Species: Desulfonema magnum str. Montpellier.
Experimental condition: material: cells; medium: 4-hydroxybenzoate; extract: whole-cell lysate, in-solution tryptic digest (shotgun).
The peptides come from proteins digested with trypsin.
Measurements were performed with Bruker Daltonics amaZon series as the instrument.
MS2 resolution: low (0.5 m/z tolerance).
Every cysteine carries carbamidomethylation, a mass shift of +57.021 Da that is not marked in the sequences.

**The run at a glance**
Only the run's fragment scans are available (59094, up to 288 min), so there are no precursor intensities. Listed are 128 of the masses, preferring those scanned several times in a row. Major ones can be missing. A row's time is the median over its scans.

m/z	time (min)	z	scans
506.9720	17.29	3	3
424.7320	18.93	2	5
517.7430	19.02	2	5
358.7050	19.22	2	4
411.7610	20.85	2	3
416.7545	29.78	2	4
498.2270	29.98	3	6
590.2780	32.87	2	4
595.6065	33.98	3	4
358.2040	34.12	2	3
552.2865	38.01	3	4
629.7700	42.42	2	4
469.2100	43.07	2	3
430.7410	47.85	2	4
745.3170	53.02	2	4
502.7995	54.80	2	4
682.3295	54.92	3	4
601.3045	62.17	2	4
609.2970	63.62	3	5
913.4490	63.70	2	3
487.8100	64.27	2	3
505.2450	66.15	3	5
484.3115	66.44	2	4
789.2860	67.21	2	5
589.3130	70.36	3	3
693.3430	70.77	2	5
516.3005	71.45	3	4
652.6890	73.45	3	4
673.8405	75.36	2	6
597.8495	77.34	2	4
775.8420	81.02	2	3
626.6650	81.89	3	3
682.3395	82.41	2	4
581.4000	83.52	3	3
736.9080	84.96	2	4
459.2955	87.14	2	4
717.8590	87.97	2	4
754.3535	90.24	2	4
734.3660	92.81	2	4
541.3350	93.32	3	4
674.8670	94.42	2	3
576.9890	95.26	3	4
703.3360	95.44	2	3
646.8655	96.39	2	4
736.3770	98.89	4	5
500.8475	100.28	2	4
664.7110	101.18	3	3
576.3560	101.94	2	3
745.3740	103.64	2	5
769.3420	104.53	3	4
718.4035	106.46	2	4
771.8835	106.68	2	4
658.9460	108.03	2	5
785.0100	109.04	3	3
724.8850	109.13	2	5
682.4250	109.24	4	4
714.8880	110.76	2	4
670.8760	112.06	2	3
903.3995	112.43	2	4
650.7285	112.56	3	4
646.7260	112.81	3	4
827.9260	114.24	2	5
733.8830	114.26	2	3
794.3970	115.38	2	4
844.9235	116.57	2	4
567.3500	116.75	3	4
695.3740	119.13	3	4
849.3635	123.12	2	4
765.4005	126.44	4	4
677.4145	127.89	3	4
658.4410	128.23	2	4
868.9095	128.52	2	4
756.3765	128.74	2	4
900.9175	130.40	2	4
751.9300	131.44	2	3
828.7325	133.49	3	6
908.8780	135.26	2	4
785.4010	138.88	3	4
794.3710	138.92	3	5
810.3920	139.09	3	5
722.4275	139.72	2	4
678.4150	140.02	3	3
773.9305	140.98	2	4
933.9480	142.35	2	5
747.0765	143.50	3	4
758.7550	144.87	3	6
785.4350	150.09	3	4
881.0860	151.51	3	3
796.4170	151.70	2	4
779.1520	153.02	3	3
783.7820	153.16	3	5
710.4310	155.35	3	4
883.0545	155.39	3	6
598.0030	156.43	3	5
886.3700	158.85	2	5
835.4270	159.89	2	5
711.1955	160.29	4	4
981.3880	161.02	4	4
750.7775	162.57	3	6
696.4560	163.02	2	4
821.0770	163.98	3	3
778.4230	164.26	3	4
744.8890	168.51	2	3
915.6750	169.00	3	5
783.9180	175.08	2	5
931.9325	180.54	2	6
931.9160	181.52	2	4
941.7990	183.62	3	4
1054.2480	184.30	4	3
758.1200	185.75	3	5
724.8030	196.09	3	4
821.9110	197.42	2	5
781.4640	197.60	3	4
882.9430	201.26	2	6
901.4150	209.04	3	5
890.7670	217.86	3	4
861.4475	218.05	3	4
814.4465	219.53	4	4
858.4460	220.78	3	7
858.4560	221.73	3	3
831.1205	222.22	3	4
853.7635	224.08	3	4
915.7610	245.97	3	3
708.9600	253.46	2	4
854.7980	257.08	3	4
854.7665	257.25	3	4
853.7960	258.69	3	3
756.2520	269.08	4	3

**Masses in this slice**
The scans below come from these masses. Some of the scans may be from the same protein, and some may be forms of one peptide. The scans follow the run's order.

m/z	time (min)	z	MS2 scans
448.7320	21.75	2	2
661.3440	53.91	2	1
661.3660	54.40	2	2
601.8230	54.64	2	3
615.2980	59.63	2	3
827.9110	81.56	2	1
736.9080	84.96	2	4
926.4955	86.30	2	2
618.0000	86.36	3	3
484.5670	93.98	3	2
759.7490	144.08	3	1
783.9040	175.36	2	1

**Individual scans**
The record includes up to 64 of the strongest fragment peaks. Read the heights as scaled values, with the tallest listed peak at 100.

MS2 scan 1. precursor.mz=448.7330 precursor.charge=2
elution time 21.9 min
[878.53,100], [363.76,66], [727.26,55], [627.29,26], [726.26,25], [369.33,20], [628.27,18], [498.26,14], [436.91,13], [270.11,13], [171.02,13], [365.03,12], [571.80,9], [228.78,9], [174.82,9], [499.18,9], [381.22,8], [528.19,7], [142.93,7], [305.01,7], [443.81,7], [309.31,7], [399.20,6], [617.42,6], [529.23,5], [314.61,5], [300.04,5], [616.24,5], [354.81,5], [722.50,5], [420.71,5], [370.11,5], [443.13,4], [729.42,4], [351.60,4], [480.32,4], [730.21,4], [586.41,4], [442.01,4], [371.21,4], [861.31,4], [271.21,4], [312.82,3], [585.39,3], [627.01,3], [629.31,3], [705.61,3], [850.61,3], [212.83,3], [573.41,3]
Identified fragments: 369.33 = y3; 498.26 = y4; 627.29 = y5; 726.26 = y6; 363.76 = y6^2+; 171.02 = b2; 270.11 = b3; 399.20 = b4; 528.19 = b5; 381.22 = b4-H2O
Candidates, best first:
1. GLVEEGHR, 99%

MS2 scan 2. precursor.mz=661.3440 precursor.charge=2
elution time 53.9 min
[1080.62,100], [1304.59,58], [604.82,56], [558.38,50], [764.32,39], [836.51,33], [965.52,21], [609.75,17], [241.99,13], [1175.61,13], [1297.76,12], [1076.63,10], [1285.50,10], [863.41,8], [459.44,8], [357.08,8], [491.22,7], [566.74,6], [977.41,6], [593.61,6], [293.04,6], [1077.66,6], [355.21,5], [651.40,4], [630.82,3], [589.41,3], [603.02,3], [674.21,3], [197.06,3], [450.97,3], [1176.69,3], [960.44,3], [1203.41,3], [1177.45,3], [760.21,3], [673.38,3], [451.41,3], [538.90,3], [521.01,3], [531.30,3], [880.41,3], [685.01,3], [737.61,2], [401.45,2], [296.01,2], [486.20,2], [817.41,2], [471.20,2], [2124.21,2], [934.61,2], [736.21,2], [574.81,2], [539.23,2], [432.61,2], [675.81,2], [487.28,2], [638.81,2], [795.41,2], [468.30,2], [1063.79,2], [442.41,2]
Identified fragments: 459.44 = y4; 558.38 = y5; 673.38 = y6; 836.51 = y7; 965.52 = y8; 1080.62 = y9; 604.82 = y10^2+; 241.99 = b2; 357.08 = b3; 486.20 = b4; 764.32 = b6; 863.41 = b7; 977.41 = b8; 1076.63 = b9; 538.90 = b9^2+; 1175.61 = b10; 468.30 = b4-H2O; 960.44 = b8-NH3; 1077.66 = b9 isotope; 1176.69 = b10 isotope
Candidates, best first:
1. IKDEYDVNVVK, 99%

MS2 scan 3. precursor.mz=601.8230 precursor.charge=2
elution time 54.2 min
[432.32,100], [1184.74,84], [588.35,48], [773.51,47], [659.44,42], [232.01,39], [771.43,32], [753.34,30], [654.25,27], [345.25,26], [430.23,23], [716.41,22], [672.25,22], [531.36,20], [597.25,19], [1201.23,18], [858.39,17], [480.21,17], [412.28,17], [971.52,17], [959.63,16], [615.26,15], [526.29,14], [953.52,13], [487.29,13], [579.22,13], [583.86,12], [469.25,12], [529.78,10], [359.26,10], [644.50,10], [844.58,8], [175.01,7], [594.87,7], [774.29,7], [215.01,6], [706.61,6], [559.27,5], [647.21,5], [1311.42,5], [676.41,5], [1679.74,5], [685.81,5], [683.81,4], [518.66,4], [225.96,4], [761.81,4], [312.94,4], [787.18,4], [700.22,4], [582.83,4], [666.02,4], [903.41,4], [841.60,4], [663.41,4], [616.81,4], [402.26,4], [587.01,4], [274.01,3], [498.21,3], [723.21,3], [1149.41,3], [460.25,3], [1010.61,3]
Identified fragments: 175.01 = y1; 232.01 = y2; 345.25 = y3; 432.32 = y4; 531.36 = y5; 588.35 = y6; 659.44 = y7; 716.41 = y8; 773.51 = y9; 844.58 = y10; 959.63 = y11; 480.21 = y11^2+; 529.78 = y12^2+; 359.26 = b4; 430.23 = b5; 487.29 = b6; 615.26 = b8; 672.25 = b9; 771.43 = b10; 858.39 = b11; 971.52 = b12; 412.28 = b5-H2O; 469.25 = b6-H2O; 526.29 = b7-H2O; 597.25 = b8-H2O; 654.25 = b9-H2O; 753.34 = b10-H2O; 953.52 = b12-H2O; 1010.61 = b13-H2O; 402.26 = a5
Candidates, best first:
1. GSVDAGGAGVSIGR, 99%

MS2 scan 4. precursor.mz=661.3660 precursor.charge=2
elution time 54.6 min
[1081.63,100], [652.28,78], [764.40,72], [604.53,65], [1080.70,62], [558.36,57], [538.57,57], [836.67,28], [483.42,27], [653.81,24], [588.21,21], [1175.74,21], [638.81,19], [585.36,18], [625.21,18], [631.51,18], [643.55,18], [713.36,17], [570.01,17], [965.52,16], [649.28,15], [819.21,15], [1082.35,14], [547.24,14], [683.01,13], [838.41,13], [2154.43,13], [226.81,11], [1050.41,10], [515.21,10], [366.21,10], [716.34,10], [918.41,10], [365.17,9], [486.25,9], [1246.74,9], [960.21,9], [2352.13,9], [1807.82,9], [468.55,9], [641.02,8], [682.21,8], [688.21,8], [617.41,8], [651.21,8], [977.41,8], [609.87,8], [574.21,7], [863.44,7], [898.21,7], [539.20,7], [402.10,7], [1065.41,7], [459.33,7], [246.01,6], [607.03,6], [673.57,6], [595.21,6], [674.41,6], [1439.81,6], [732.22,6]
Same precursor as scan 2. The peaks in common include that scan's b10, y4, y5, y6, y7, y8, y9 and y10^2+.
Identified fragments: 246.01 = y2; 459.33 = y4; 558.36 = y5; 673.57 = y6; 836.67 = y7; 965.52 = y8; 483.42 = y8^2+; 1080.70 = y9; 604.53 = y10^2+; 486.25 = b4; 649.28 = b5; 764.40 = b6; 863.44 = b7; 977.41 = b8; 538.57 = b9^2+; 1175.74 = b10; 631.51 = b5-H2O; 652.28 = precursor-H2O^2+
Candidates, best first:
1. IKDEYDVNVVK, 99%

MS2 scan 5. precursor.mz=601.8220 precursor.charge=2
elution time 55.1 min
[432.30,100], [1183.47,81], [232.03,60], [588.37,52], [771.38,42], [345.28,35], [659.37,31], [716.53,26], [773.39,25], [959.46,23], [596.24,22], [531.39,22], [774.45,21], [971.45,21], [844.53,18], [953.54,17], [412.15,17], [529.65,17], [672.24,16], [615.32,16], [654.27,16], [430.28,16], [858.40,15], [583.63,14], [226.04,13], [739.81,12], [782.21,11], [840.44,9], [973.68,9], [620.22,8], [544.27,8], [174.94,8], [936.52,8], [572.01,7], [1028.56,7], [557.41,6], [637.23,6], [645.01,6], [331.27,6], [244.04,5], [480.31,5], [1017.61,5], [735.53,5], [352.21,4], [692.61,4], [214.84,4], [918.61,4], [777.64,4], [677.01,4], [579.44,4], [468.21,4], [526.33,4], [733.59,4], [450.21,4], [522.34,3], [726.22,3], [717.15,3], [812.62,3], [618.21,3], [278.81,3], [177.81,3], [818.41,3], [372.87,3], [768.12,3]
Same precursor as scan 3. The peaks in common include scan 3's y5, y6, y7, y8, y9, y10, y11 and y11^2+.
Identified fragments: 232.03 = y2; 345.28 = y3; 432.30 = y4; 531.39 = y5; 588.37 = y6; 659.37 = y7; 716.53 = y8; 773.39 = y9; 844.53 = y10; 959.46 = y11; 480.31 = y11^2+; 244.04 = b3; 430.28 = b5; 544.27 = b7; 615.32 = b8; 672.24 = b9; 771.38 = b10; 858.40 = b11; 971.45 = b12; 1028.56 = b13; 226.04 = b3-H2O; 412.15 = b5-H2O; 526.33 = b7-H2O; 654.27 = b9-H2O; 840.44 = b11-H2O; 953.54 = b12-H2O; 331.27 = a4
Candidates, best first:
1. GSVDAGGAGVSIGR, 99%

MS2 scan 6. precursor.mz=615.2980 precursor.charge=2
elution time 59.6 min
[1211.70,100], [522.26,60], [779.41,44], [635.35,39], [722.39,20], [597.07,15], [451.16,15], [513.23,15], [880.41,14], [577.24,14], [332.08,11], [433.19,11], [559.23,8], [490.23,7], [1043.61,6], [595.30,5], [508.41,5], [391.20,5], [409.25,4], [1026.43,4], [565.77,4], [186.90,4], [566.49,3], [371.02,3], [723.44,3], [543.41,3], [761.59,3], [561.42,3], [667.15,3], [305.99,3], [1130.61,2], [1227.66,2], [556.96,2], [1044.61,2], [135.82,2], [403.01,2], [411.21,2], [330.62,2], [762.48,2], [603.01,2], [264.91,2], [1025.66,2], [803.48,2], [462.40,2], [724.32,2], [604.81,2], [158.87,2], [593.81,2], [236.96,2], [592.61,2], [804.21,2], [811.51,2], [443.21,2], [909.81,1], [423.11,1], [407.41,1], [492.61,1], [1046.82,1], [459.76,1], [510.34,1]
Identified fragments: 409.25 = y3; 635.35 = y5; 722.39 = y6; 779.41 = y7; 880.41 = y8; 1043.61 = y9; 522.26 = y9^2+; 1130.61 = y10; 565.77 = y10^2+; 451.16 = b4; 508.41 = b5; 595.30 = b6; 391.20 = y3-H2O; 1026.43 = y9-NH3; 513.23 = y9-H2O^2+; 332.08 = b3-H2O; 433.19 = b4-H2O; 490.23 = b5-H2O; 577.24 = b6-H2O; 723.44 = y6 isotope; 1044.61 = y9 isotope
Candidates, best first:
1. VSYTGSPESFR, 99%

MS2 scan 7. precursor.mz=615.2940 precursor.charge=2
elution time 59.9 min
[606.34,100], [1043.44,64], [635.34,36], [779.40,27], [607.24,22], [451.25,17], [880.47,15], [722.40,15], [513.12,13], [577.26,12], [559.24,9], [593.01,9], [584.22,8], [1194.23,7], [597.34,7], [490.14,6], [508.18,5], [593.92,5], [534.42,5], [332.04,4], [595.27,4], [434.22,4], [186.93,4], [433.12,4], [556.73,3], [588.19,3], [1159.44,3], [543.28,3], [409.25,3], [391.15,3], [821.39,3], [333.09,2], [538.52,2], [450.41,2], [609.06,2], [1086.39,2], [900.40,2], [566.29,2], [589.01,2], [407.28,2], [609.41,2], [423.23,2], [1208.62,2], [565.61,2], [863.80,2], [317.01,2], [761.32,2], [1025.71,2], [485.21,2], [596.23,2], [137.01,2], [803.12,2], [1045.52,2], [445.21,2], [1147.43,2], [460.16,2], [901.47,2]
Same precursor as scan 6 and at about the same time. Recurring here: that scan's b5, b6, y3, y5, y6, y7, y8 and y9.
Identified fragments: 409.25 = y3; 635.34 = y5; 722.40 = y6; 779.40 = y7; 880.47 = y8; 1043.44 = y9; 451.25 = b4; 508.18 = b5; 595.27 = b6; 821.39 = b8; 391.15 = y3-H2O; 556.73 = y10-H2O^2+; 332.04 = b3-H2O; 433.12 = b4-H2O; 434.22 = b4-NH3; 577.26 = b6-H2O; 423.23 = a4; 606.34 = precursor-H2O^2+; 596.23 = b6 isotope
Candidates, best first:
1. VSYTGSPESFR, 99%

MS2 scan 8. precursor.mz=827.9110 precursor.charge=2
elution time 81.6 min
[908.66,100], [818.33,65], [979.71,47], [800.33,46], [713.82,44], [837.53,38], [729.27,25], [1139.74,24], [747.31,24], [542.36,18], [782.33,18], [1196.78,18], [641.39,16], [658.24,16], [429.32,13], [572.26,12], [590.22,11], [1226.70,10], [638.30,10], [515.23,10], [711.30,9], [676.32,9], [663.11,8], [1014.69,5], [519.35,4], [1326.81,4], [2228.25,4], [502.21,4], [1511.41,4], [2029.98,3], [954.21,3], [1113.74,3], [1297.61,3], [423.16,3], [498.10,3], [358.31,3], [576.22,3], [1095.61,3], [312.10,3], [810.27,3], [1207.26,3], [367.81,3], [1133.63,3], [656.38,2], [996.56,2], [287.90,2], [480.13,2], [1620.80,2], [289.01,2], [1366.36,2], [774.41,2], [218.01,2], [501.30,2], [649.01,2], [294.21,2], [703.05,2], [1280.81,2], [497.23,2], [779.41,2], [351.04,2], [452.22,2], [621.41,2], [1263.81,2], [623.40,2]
Identified fragments: 358.31 = y4; 429.32 = y5; 542.36 = y6; 641.39 = y7; 837.53 = y9; 908.66 = y10; 979.71 = y11; 1139.74 = y12; 1196.78 = y13; 713.82 = y15^2+; 676.32 = b6; 747.31 = b7; 818.33 = b8; 1014.69 = b10; 1113.74 = b11; 1226.70 = b12; 1297.61 = b13; 623.40 = y7-H2O; 312.10 = b3-H2O; 658.24 = b6-H2O; 729.27 = b7-H2O; 800.33 = b8-H2O; 996.56 = b10-H2O; 1095.61 = b11-H2O; 1326.81 = a14
Candidates, best first:
1. EVTEGCAAPVVIAGGPK, 99%

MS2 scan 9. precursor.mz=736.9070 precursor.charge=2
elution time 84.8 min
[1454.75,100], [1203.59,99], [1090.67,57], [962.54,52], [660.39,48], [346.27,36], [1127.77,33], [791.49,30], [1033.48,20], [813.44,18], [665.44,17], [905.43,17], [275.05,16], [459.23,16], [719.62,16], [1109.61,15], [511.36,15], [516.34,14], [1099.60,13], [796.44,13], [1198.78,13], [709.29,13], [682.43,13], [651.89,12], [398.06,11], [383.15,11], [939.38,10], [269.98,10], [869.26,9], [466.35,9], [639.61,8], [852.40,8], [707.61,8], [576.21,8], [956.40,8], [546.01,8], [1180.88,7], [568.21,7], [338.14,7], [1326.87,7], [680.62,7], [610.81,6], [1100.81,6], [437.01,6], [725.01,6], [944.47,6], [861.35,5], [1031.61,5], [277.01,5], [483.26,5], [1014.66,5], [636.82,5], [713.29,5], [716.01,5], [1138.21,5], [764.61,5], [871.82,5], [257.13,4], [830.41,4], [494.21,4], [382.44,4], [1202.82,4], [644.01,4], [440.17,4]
Identified fragments: 275.05 = y2; 346.27 = y3; 459.23 = y4; 516.34 = y5; 660.39 = y7; 791.49 = y8; 905.43 = y9; 962.54 = y10; 1033.48 = y11; 1090.67 = y12; 546.01 = y12^2+; 1203.59 = y13; 651.89 = y14^2+; 680.62 = y15^2+; 269.98 = b3; 383.15 = b4; 440.17 = b5; 511.36 = b6; 568.21 = b7; 682.43 = b8; 813.44 = b9; 1014.66 = b12; 1127.77 = b13; 1198.78 = b14; 1326.87 = b15; 257.13 = y2-H2O; 944.47 = y10-H2O; 665.44 = b8-NH3; 796.44 = b9-NH3; 852.40 = b10-H2O; 939.38 = b11-H2O; 1109.61 = b13-H2O; 483.26 = a6; 1099.60 = a13
Candidates, best first:
1. IGVIGAGNMGSGIAQK, 99%

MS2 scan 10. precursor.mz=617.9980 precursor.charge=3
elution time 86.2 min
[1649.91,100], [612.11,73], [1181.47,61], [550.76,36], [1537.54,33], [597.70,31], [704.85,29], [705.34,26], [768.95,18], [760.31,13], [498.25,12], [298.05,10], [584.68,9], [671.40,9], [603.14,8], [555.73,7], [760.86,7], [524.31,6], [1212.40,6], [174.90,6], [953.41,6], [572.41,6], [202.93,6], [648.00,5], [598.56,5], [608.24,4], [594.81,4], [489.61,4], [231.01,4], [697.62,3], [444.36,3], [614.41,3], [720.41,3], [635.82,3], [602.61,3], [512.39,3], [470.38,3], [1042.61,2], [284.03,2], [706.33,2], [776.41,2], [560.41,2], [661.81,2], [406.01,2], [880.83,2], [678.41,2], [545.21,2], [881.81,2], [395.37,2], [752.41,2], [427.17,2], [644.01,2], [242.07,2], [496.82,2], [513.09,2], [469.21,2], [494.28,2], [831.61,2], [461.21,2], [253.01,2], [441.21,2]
Identified fragments: 284.03 = y2; 512.39 = y4; 498.25 = y10^2+; 555.73 = y11^2+; 1181.47 = y12; 648.00 = y13^2+; 704.85 = y14^2+; 768.95 = y15^2+; 1649.91 = y16; 550.76 = y16^3+; 584.68 = y17^3+; 202.93 = b2; 444.36 = b4; 671.40 = b6; 1042.61 = b11; 614.41 = b13^2+; 720.41 = b15^2+; 608.24 = y5-NH3; 678.41 = y6-H2O; 298.05 = b3-H2O; 427.17 = b4-NH3; 953.41 = b10-H2O; 661.81 = b14-H2O^2+; 760.31 = y15-NH3^2+ or y15-H2O^2+; 612.11 = precursor-H2O^3+
Candidates, best first:
1. TTIQNIADGGANAIVEHK, 99%

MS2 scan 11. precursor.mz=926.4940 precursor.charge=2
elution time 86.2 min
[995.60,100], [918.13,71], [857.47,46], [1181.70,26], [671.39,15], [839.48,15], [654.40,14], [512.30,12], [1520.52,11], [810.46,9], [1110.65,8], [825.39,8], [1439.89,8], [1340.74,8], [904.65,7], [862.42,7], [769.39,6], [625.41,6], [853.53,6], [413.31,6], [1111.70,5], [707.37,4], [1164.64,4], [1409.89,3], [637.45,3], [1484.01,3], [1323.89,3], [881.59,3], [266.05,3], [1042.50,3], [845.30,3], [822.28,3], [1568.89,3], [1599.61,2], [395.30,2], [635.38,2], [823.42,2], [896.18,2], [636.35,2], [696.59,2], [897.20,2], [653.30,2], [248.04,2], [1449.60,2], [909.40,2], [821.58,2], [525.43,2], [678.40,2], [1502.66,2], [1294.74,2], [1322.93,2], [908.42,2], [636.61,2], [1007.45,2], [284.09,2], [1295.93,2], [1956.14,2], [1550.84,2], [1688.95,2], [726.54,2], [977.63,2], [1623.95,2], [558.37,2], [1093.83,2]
Same neutral mass as scan 10, at another charge and at about the same time. Shared peaks include scan 10's b6, b11, y4 and y12.
Identified fragments: 413.31 = y3; 512.30 = y4; 625.41 = y5; 696.59 = y6; 810.46 = y7; 881.59 = y8; 995.60 = y10; 1110.65 = y11; 1181.70 = y12; 1294.74 = y13; 558.37 = b5; 671.39 = b6; 857.47 = b8; 1042.50 = b11; 1340.74 = b14; 1439.89 = b15; 1568.89 = b16; 853.53 = b17^2+; 395.30 = y3-H2O; 678.40 = y6-H2O; 977.63 = y10-H2O; 1164.64 = y12-NH3; 653.30 = b6-H2O; 654.40 = b6-NH3; 839.48 = b8-H2O; 1550.84 = b16-H2O; 1688.95 = b17-NH3; 1111.70 = y11 isotope; 1295.93 = y13 isotope
Candidates, best first:
1. TTIQNIADGGANAIVEHK, 99%

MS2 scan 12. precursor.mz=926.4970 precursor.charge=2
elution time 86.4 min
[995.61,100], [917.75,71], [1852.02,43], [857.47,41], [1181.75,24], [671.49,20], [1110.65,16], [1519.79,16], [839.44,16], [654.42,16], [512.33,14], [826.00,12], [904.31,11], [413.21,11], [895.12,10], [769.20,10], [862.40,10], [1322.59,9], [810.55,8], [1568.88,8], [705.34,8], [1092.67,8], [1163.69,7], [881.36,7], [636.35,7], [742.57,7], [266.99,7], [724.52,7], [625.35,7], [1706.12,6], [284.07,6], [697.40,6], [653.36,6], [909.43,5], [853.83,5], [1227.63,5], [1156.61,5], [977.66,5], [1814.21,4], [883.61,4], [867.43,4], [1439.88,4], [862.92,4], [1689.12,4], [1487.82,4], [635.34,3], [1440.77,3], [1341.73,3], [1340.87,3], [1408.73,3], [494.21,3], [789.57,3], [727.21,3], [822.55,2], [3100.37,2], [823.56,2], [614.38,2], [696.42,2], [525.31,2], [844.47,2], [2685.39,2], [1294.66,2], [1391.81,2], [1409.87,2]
Same precursor as scan 11 and at about the same time. Shared peaks include scan 11's y4, y5, y6, y7, y10, y11, y12 and y13.
Identified fragments: 413.21 = y3; 512.33 = y4; 625.35 = y5; 696.42 = y6; 810.55 = y7; 995.61 = y10; 1110.65 = y11; 1181.75 = y12; 1294.66 = y13; 1408.73 = y14; 769.20 = y15^2+; 671.49 = b6; 742.57 = b7; 857.47 = b8; 1156.61 = b12; 1227.63 = b13; 1340.87 = b14; 1439.88 = b15; 1568.88 = b16; 1706.12 = b17; 494.21 = y4-H2O; 977.66 = y10-H2O; 1092.67 = y11-H2O; 1163.69 = y12-H2O; 1391.81 = y14-NH3; 1519.79 = y15-NH3; 653.36 = b6-H2O; 654.42 = b6-NH3; 724.52 = b7-H2O; 839.44 = b8-H2O; 917.75 = precursor-H2O^2+; 1341.73 = b14 isotope; 1409.87 = y14 isotope; 1440.77 = b15 isotope
Candidates, best first:
1. TTIQNIADGGANAIVEHK, 99%

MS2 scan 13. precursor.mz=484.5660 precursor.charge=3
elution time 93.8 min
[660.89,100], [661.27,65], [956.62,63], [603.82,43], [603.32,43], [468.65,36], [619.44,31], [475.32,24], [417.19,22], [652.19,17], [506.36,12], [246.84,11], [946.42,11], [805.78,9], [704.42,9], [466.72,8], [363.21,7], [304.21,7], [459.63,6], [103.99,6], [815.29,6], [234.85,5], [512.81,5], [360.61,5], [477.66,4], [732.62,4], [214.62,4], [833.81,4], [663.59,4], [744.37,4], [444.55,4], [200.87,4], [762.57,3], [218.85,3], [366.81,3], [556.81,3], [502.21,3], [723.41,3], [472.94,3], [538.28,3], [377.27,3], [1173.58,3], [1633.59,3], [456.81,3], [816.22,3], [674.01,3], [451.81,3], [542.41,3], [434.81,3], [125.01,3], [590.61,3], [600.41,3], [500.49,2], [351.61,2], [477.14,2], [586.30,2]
Identified fragments: 377.27 = y3; 506.36 = y4; 619.44 = y5; 732.62 = y6; 366.81 = y6^2+; 502.21 = y8^2+; 603.32 = y10^2+; 660.89 = y11^2+; 246.84 = b2; 360.61 = b6^2+; 417.19 = b7^2+; 946.42 = b8; 538.28 = b9^2+; 815.29 = b7-H2O; 652.19 = y11-H2O^2+ or y11-NH3^2+; 816.22 = b7-H2O isotope
Candidates, best first:
1. MDSDRDILEMVK, 99%

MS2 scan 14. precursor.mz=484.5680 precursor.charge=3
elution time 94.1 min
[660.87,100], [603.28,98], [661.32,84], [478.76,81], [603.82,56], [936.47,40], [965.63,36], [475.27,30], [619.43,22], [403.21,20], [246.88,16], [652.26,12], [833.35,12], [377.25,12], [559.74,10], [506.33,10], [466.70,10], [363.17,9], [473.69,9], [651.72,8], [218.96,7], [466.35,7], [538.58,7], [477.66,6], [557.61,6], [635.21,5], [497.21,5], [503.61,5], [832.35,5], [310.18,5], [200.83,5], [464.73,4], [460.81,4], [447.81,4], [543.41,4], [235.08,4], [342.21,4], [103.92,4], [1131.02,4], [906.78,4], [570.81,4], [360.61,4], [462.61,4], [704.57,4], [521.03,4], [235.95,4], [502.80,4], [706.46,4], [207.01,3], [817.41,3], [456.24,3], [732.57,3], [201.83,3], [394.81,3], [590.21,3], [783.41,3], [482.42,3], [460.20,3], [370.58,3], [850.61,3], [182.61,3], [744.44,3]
The same precursor as scan 13 and at about the same time. The peaks in common include that scan's b6^2+, y3, y4, y5, y6, y10^2+ and y11^2+.
Identified fragments: 377.25 = y3; 506.33 = y4; 619.43 = y5; 310.18 = y5^2+; 732.57 = y6; 559.74 = y9^2+; 603.28 = y10^2+; 660.87 = y11^2+; 360.61 = b6^2+; 833.35 = b7; 473.69 = b8^2+; 652.26 = y11-NH3^2+ or y11-H2O^2+; 478.76 = precursor-H2O^3+
Candidates, best first:
1. MDSDRDILEMVK, 99%

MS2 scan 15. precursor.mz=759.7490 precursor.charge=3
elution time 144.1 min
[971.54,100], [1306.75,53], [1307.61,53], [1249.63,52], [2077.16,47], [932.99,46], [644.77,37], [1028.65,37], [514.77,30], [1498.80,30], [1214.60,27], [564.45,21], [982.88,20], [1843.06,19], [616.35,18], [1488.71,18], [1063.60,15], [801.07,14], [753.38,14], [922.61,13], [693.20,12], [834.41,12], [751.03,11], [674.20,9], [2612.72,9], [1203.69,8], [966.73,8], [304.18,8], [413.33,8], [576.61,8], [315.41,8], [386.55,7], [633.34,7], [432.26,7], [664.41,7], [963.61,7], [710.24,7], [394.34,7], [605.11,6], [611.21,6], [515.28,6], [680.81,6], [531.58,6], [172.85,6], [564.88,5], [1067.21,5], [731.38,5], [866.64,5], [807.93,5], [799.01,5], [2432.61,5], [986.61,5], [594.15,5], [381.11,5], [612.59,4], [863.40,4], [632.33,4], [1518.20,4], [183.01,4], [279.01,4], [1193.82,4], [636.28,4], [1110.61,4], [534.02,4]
Identified fragments: 304.18 = y5^2+; 381.11 = y7^2+; 971.54 = y9; 1028.65 = y10; 514.77 = y10^2+; 564.45 = y11^2+; 1214.60 = y12; 932.99 = y18^2+; 982.88 = y19^2+; 2077.16 = y20; 413.33 = b4; 1063.60 = b10; 1249.63 = b12; 1306.75 = b13; 807.93 = b16^2+; 1110.61 = y11-NH3; 644.77 = b13-H2O^2+; 1498.80 = b15-H2O; 922.61 = a9; 616.35 = b12-H2O^2+ or y18-H2O^3+; 693.20 = y14^2+ or y20^3+; 1307.61 = b13 isotope
Candidates, best first:
1. TVIVPMDHGISVGPIPGLTDMK, 99%

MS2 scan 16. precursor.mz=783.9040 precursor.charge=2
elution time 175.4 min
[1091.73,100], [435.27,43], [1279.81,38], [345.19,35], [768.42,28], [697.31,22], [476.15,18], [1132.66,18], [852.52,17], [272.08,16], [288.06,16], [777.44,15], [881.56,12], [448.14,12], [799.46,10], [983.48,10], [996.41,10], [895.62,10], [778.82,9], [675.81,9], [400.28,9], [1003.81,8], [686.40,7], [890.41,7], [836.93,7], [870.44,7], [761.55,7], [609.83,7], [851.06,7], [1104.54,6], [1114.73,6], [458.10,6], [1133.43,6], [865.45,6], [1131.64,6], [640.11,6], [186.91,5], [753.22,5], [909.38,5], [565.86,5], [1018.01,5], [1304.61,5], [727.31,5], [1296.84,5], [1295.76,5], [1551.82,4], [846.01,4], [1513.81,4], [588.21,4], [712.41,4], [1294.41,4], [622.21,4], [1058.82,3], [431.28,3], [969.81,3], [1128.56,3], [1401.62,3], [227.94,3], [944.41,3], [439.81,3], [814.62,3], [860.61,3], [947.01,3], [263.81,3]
Identified fragments: 272.08 = y2; 435.27 = y3; 697.31 = y5; 768.42 = y6; 881.56 = y7; 1091.73 = y9; 1279.81 = y11; 288.06 = b2; 345.19 = b3; 476.15 = b4; 686.40 = b6; 799.46 = b7; 870.44 = b8; 1132.66 = b10; 1295.76 = b11; 458.10 = b4-H2O; 852.52 = b8-H2O; 983.48 = b9-H2O; 1114.73 = b10-H2O; 448.14 = a4; 1104.54 = a10; 1296.84 = b11 isotope
Candidates, best first:
1. TWGMPLLAMMYPR, 99%

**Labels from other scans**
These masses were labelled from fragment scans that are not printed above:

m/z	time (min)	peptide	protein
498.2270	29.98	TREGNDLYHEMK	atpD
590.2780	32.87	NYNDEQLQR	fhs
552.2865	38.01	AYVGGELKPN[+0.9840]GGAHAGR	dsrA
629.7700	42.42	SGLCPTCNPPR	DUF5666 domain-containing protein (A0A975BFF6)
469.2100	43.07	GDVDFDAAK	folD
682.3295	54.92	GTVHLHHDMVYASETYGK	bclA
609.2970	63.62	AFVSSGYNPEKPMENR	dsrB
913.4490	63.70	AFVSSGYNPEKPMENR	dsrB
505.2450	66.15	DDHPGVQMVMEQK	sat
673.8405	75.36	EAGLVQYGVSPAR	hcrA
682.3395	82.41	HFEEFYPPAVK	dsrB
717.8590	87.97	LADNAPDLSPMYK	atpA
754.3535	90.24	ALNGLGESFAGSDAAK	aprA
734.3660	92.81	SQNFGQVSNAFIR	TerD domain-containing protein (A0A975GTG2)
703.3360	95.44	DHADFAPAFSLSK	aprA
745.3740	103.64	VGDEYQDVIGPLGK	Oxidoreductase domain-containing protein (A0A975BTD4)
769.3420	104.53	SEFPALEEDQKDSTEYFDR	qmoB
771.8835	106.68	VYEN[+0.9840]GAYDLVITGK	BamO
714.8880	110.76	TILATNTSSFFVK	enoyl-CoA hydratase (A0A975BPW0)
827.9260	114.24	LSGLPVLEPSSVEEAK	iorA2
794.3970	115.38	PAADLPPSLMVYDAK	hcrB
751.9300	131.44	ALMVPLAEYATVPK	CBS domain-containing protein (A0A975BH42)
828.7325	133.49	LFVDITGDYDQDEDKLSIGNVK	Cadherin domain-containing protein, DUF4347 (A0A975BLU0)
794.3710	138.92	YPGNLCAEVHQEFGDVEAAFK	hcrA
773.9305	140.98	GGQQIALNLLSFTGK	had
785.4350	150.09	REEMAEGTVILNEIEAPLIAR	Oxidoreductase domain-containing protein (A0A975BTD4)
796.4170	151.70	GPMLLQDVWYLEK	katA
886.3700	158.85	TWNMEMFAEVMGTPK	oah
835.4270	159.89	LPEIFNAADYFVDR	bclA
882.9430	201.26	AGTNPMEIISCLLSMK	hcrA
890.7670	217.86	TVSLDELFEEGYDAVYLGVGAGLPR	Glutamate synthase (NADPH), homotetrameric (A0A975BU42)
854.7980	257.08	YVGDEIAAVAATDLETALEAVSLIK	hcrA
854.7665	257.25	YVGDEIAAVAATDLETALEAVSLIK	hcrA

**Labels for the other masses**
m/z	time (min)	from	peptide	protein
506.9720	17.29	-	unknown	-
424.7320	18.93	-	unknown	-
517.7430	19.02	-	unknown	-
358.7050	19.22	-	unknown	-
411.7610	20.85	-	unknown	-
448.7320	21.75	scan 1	GLVEEGHR	aroA2
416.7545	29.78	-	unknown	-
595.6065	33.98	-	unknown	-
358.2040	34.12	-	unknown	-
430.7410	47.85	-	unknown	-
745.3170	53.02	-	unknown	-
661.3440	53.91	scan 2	IKDEYDVNVVK	aroA2
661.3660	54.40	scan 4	IKDEYDVNVVK	aroA2
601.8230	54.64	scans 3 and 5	GSVDAGGAGVSIGR	aroA2
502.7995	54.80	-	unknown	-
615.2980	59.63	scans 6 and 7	VSYTGSPESFR	aroA2
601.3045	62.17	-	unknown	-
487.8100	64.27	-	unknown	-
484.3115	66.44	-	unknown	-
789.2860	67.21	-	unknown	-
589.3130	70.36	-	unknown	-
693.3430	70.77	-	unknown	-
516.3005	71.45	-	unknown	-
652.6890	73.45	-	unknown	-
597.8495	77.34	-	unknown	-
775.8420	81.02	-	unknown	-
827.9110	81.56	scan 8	EVTEGCAAPVVIAGGPK	aroA2
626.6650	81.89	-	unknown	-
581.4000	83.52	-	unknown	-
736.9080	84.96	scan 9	IGVIGAGNMGSGIAQK	enoyl-CoA hydratase (A0A975BPW0)
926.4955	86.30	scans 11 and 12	TTIQNIADGGANAIVEHK	aroA2
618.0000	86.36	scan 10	TTIQNIADGGANAIVEHK	aroA2
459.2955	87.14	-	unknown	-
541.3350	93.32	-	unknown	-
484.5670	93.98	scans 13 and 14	MDSDRDILEMVK	aroA2
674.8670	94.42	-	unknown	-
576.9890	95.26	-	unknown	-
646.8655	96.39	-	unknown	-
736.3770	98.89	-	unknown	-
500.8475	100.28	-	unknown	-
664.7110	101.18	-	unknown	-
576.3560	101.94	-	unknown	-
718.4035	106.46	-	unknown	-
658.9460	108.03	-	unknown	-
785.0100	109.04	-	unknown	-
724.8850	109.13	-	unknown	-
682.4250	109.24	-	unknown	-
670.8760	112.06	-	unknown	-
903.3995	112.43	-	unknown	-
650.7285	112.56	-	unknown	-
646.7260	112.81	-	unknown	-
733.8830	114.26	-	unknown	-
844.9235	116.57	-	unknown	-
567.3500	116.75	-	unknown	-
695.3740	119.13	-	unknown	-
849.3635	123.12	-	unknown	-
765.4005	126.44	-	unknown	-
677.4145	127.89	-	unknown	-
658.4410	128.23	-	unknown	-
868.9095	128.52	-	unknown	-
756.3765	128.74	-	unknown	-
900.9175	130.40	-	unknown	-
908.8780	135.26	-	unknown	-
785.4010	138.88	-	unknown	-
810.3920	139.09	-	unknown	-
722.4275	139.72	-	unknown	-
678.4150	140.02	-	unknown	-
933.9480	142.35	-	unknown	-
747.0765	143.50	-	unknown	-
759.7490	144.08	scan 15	TVIVPMDHGISVGPIPGLTDMK	aroA2
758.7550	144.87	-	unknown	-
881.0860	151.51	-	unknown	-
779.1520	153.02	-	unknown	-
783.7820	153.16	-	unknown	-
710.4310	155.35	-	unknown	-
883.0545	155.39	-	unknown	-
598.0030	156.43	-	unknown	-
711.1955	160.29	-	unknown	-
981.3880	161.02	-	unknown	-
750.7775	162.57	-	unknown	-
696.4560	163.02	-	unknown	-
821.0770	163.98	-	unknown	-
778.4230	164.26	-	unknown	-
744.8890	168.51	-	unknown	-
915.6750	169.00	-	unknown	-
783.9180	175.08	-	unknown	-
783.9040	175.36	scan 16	TWGMPLLAMMYPR	aroA2
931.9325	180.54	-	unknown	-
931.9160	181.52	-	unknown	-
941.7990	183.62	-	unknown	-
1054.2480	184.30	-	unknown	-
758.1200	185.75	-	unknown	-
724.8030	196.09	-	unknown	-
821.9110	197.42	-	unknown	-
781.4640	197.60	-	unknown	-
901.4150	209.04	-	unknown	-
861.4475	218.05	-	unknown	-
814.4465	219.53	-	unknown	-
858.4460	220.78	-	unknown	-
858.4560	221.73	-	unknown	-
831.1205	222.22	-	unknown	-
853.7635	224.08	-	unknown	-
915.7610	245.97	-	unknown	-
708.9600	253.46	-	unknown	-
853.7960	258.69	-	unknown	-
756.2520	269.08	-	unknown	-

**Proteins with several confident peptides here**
- Scans 1, 2, 3, 4, 5, 6, 7, 8, 10, 11, 12, 13, 14, 15 and 16: 9 peptides of 2-amino-3,7-dideoxy-D-threo-hept-6-ulosonate synthase (aroA2, A0A975GNG0). These scans cover residues 21-68, 137-149, 153-163 and 179-232 of its 265 residues.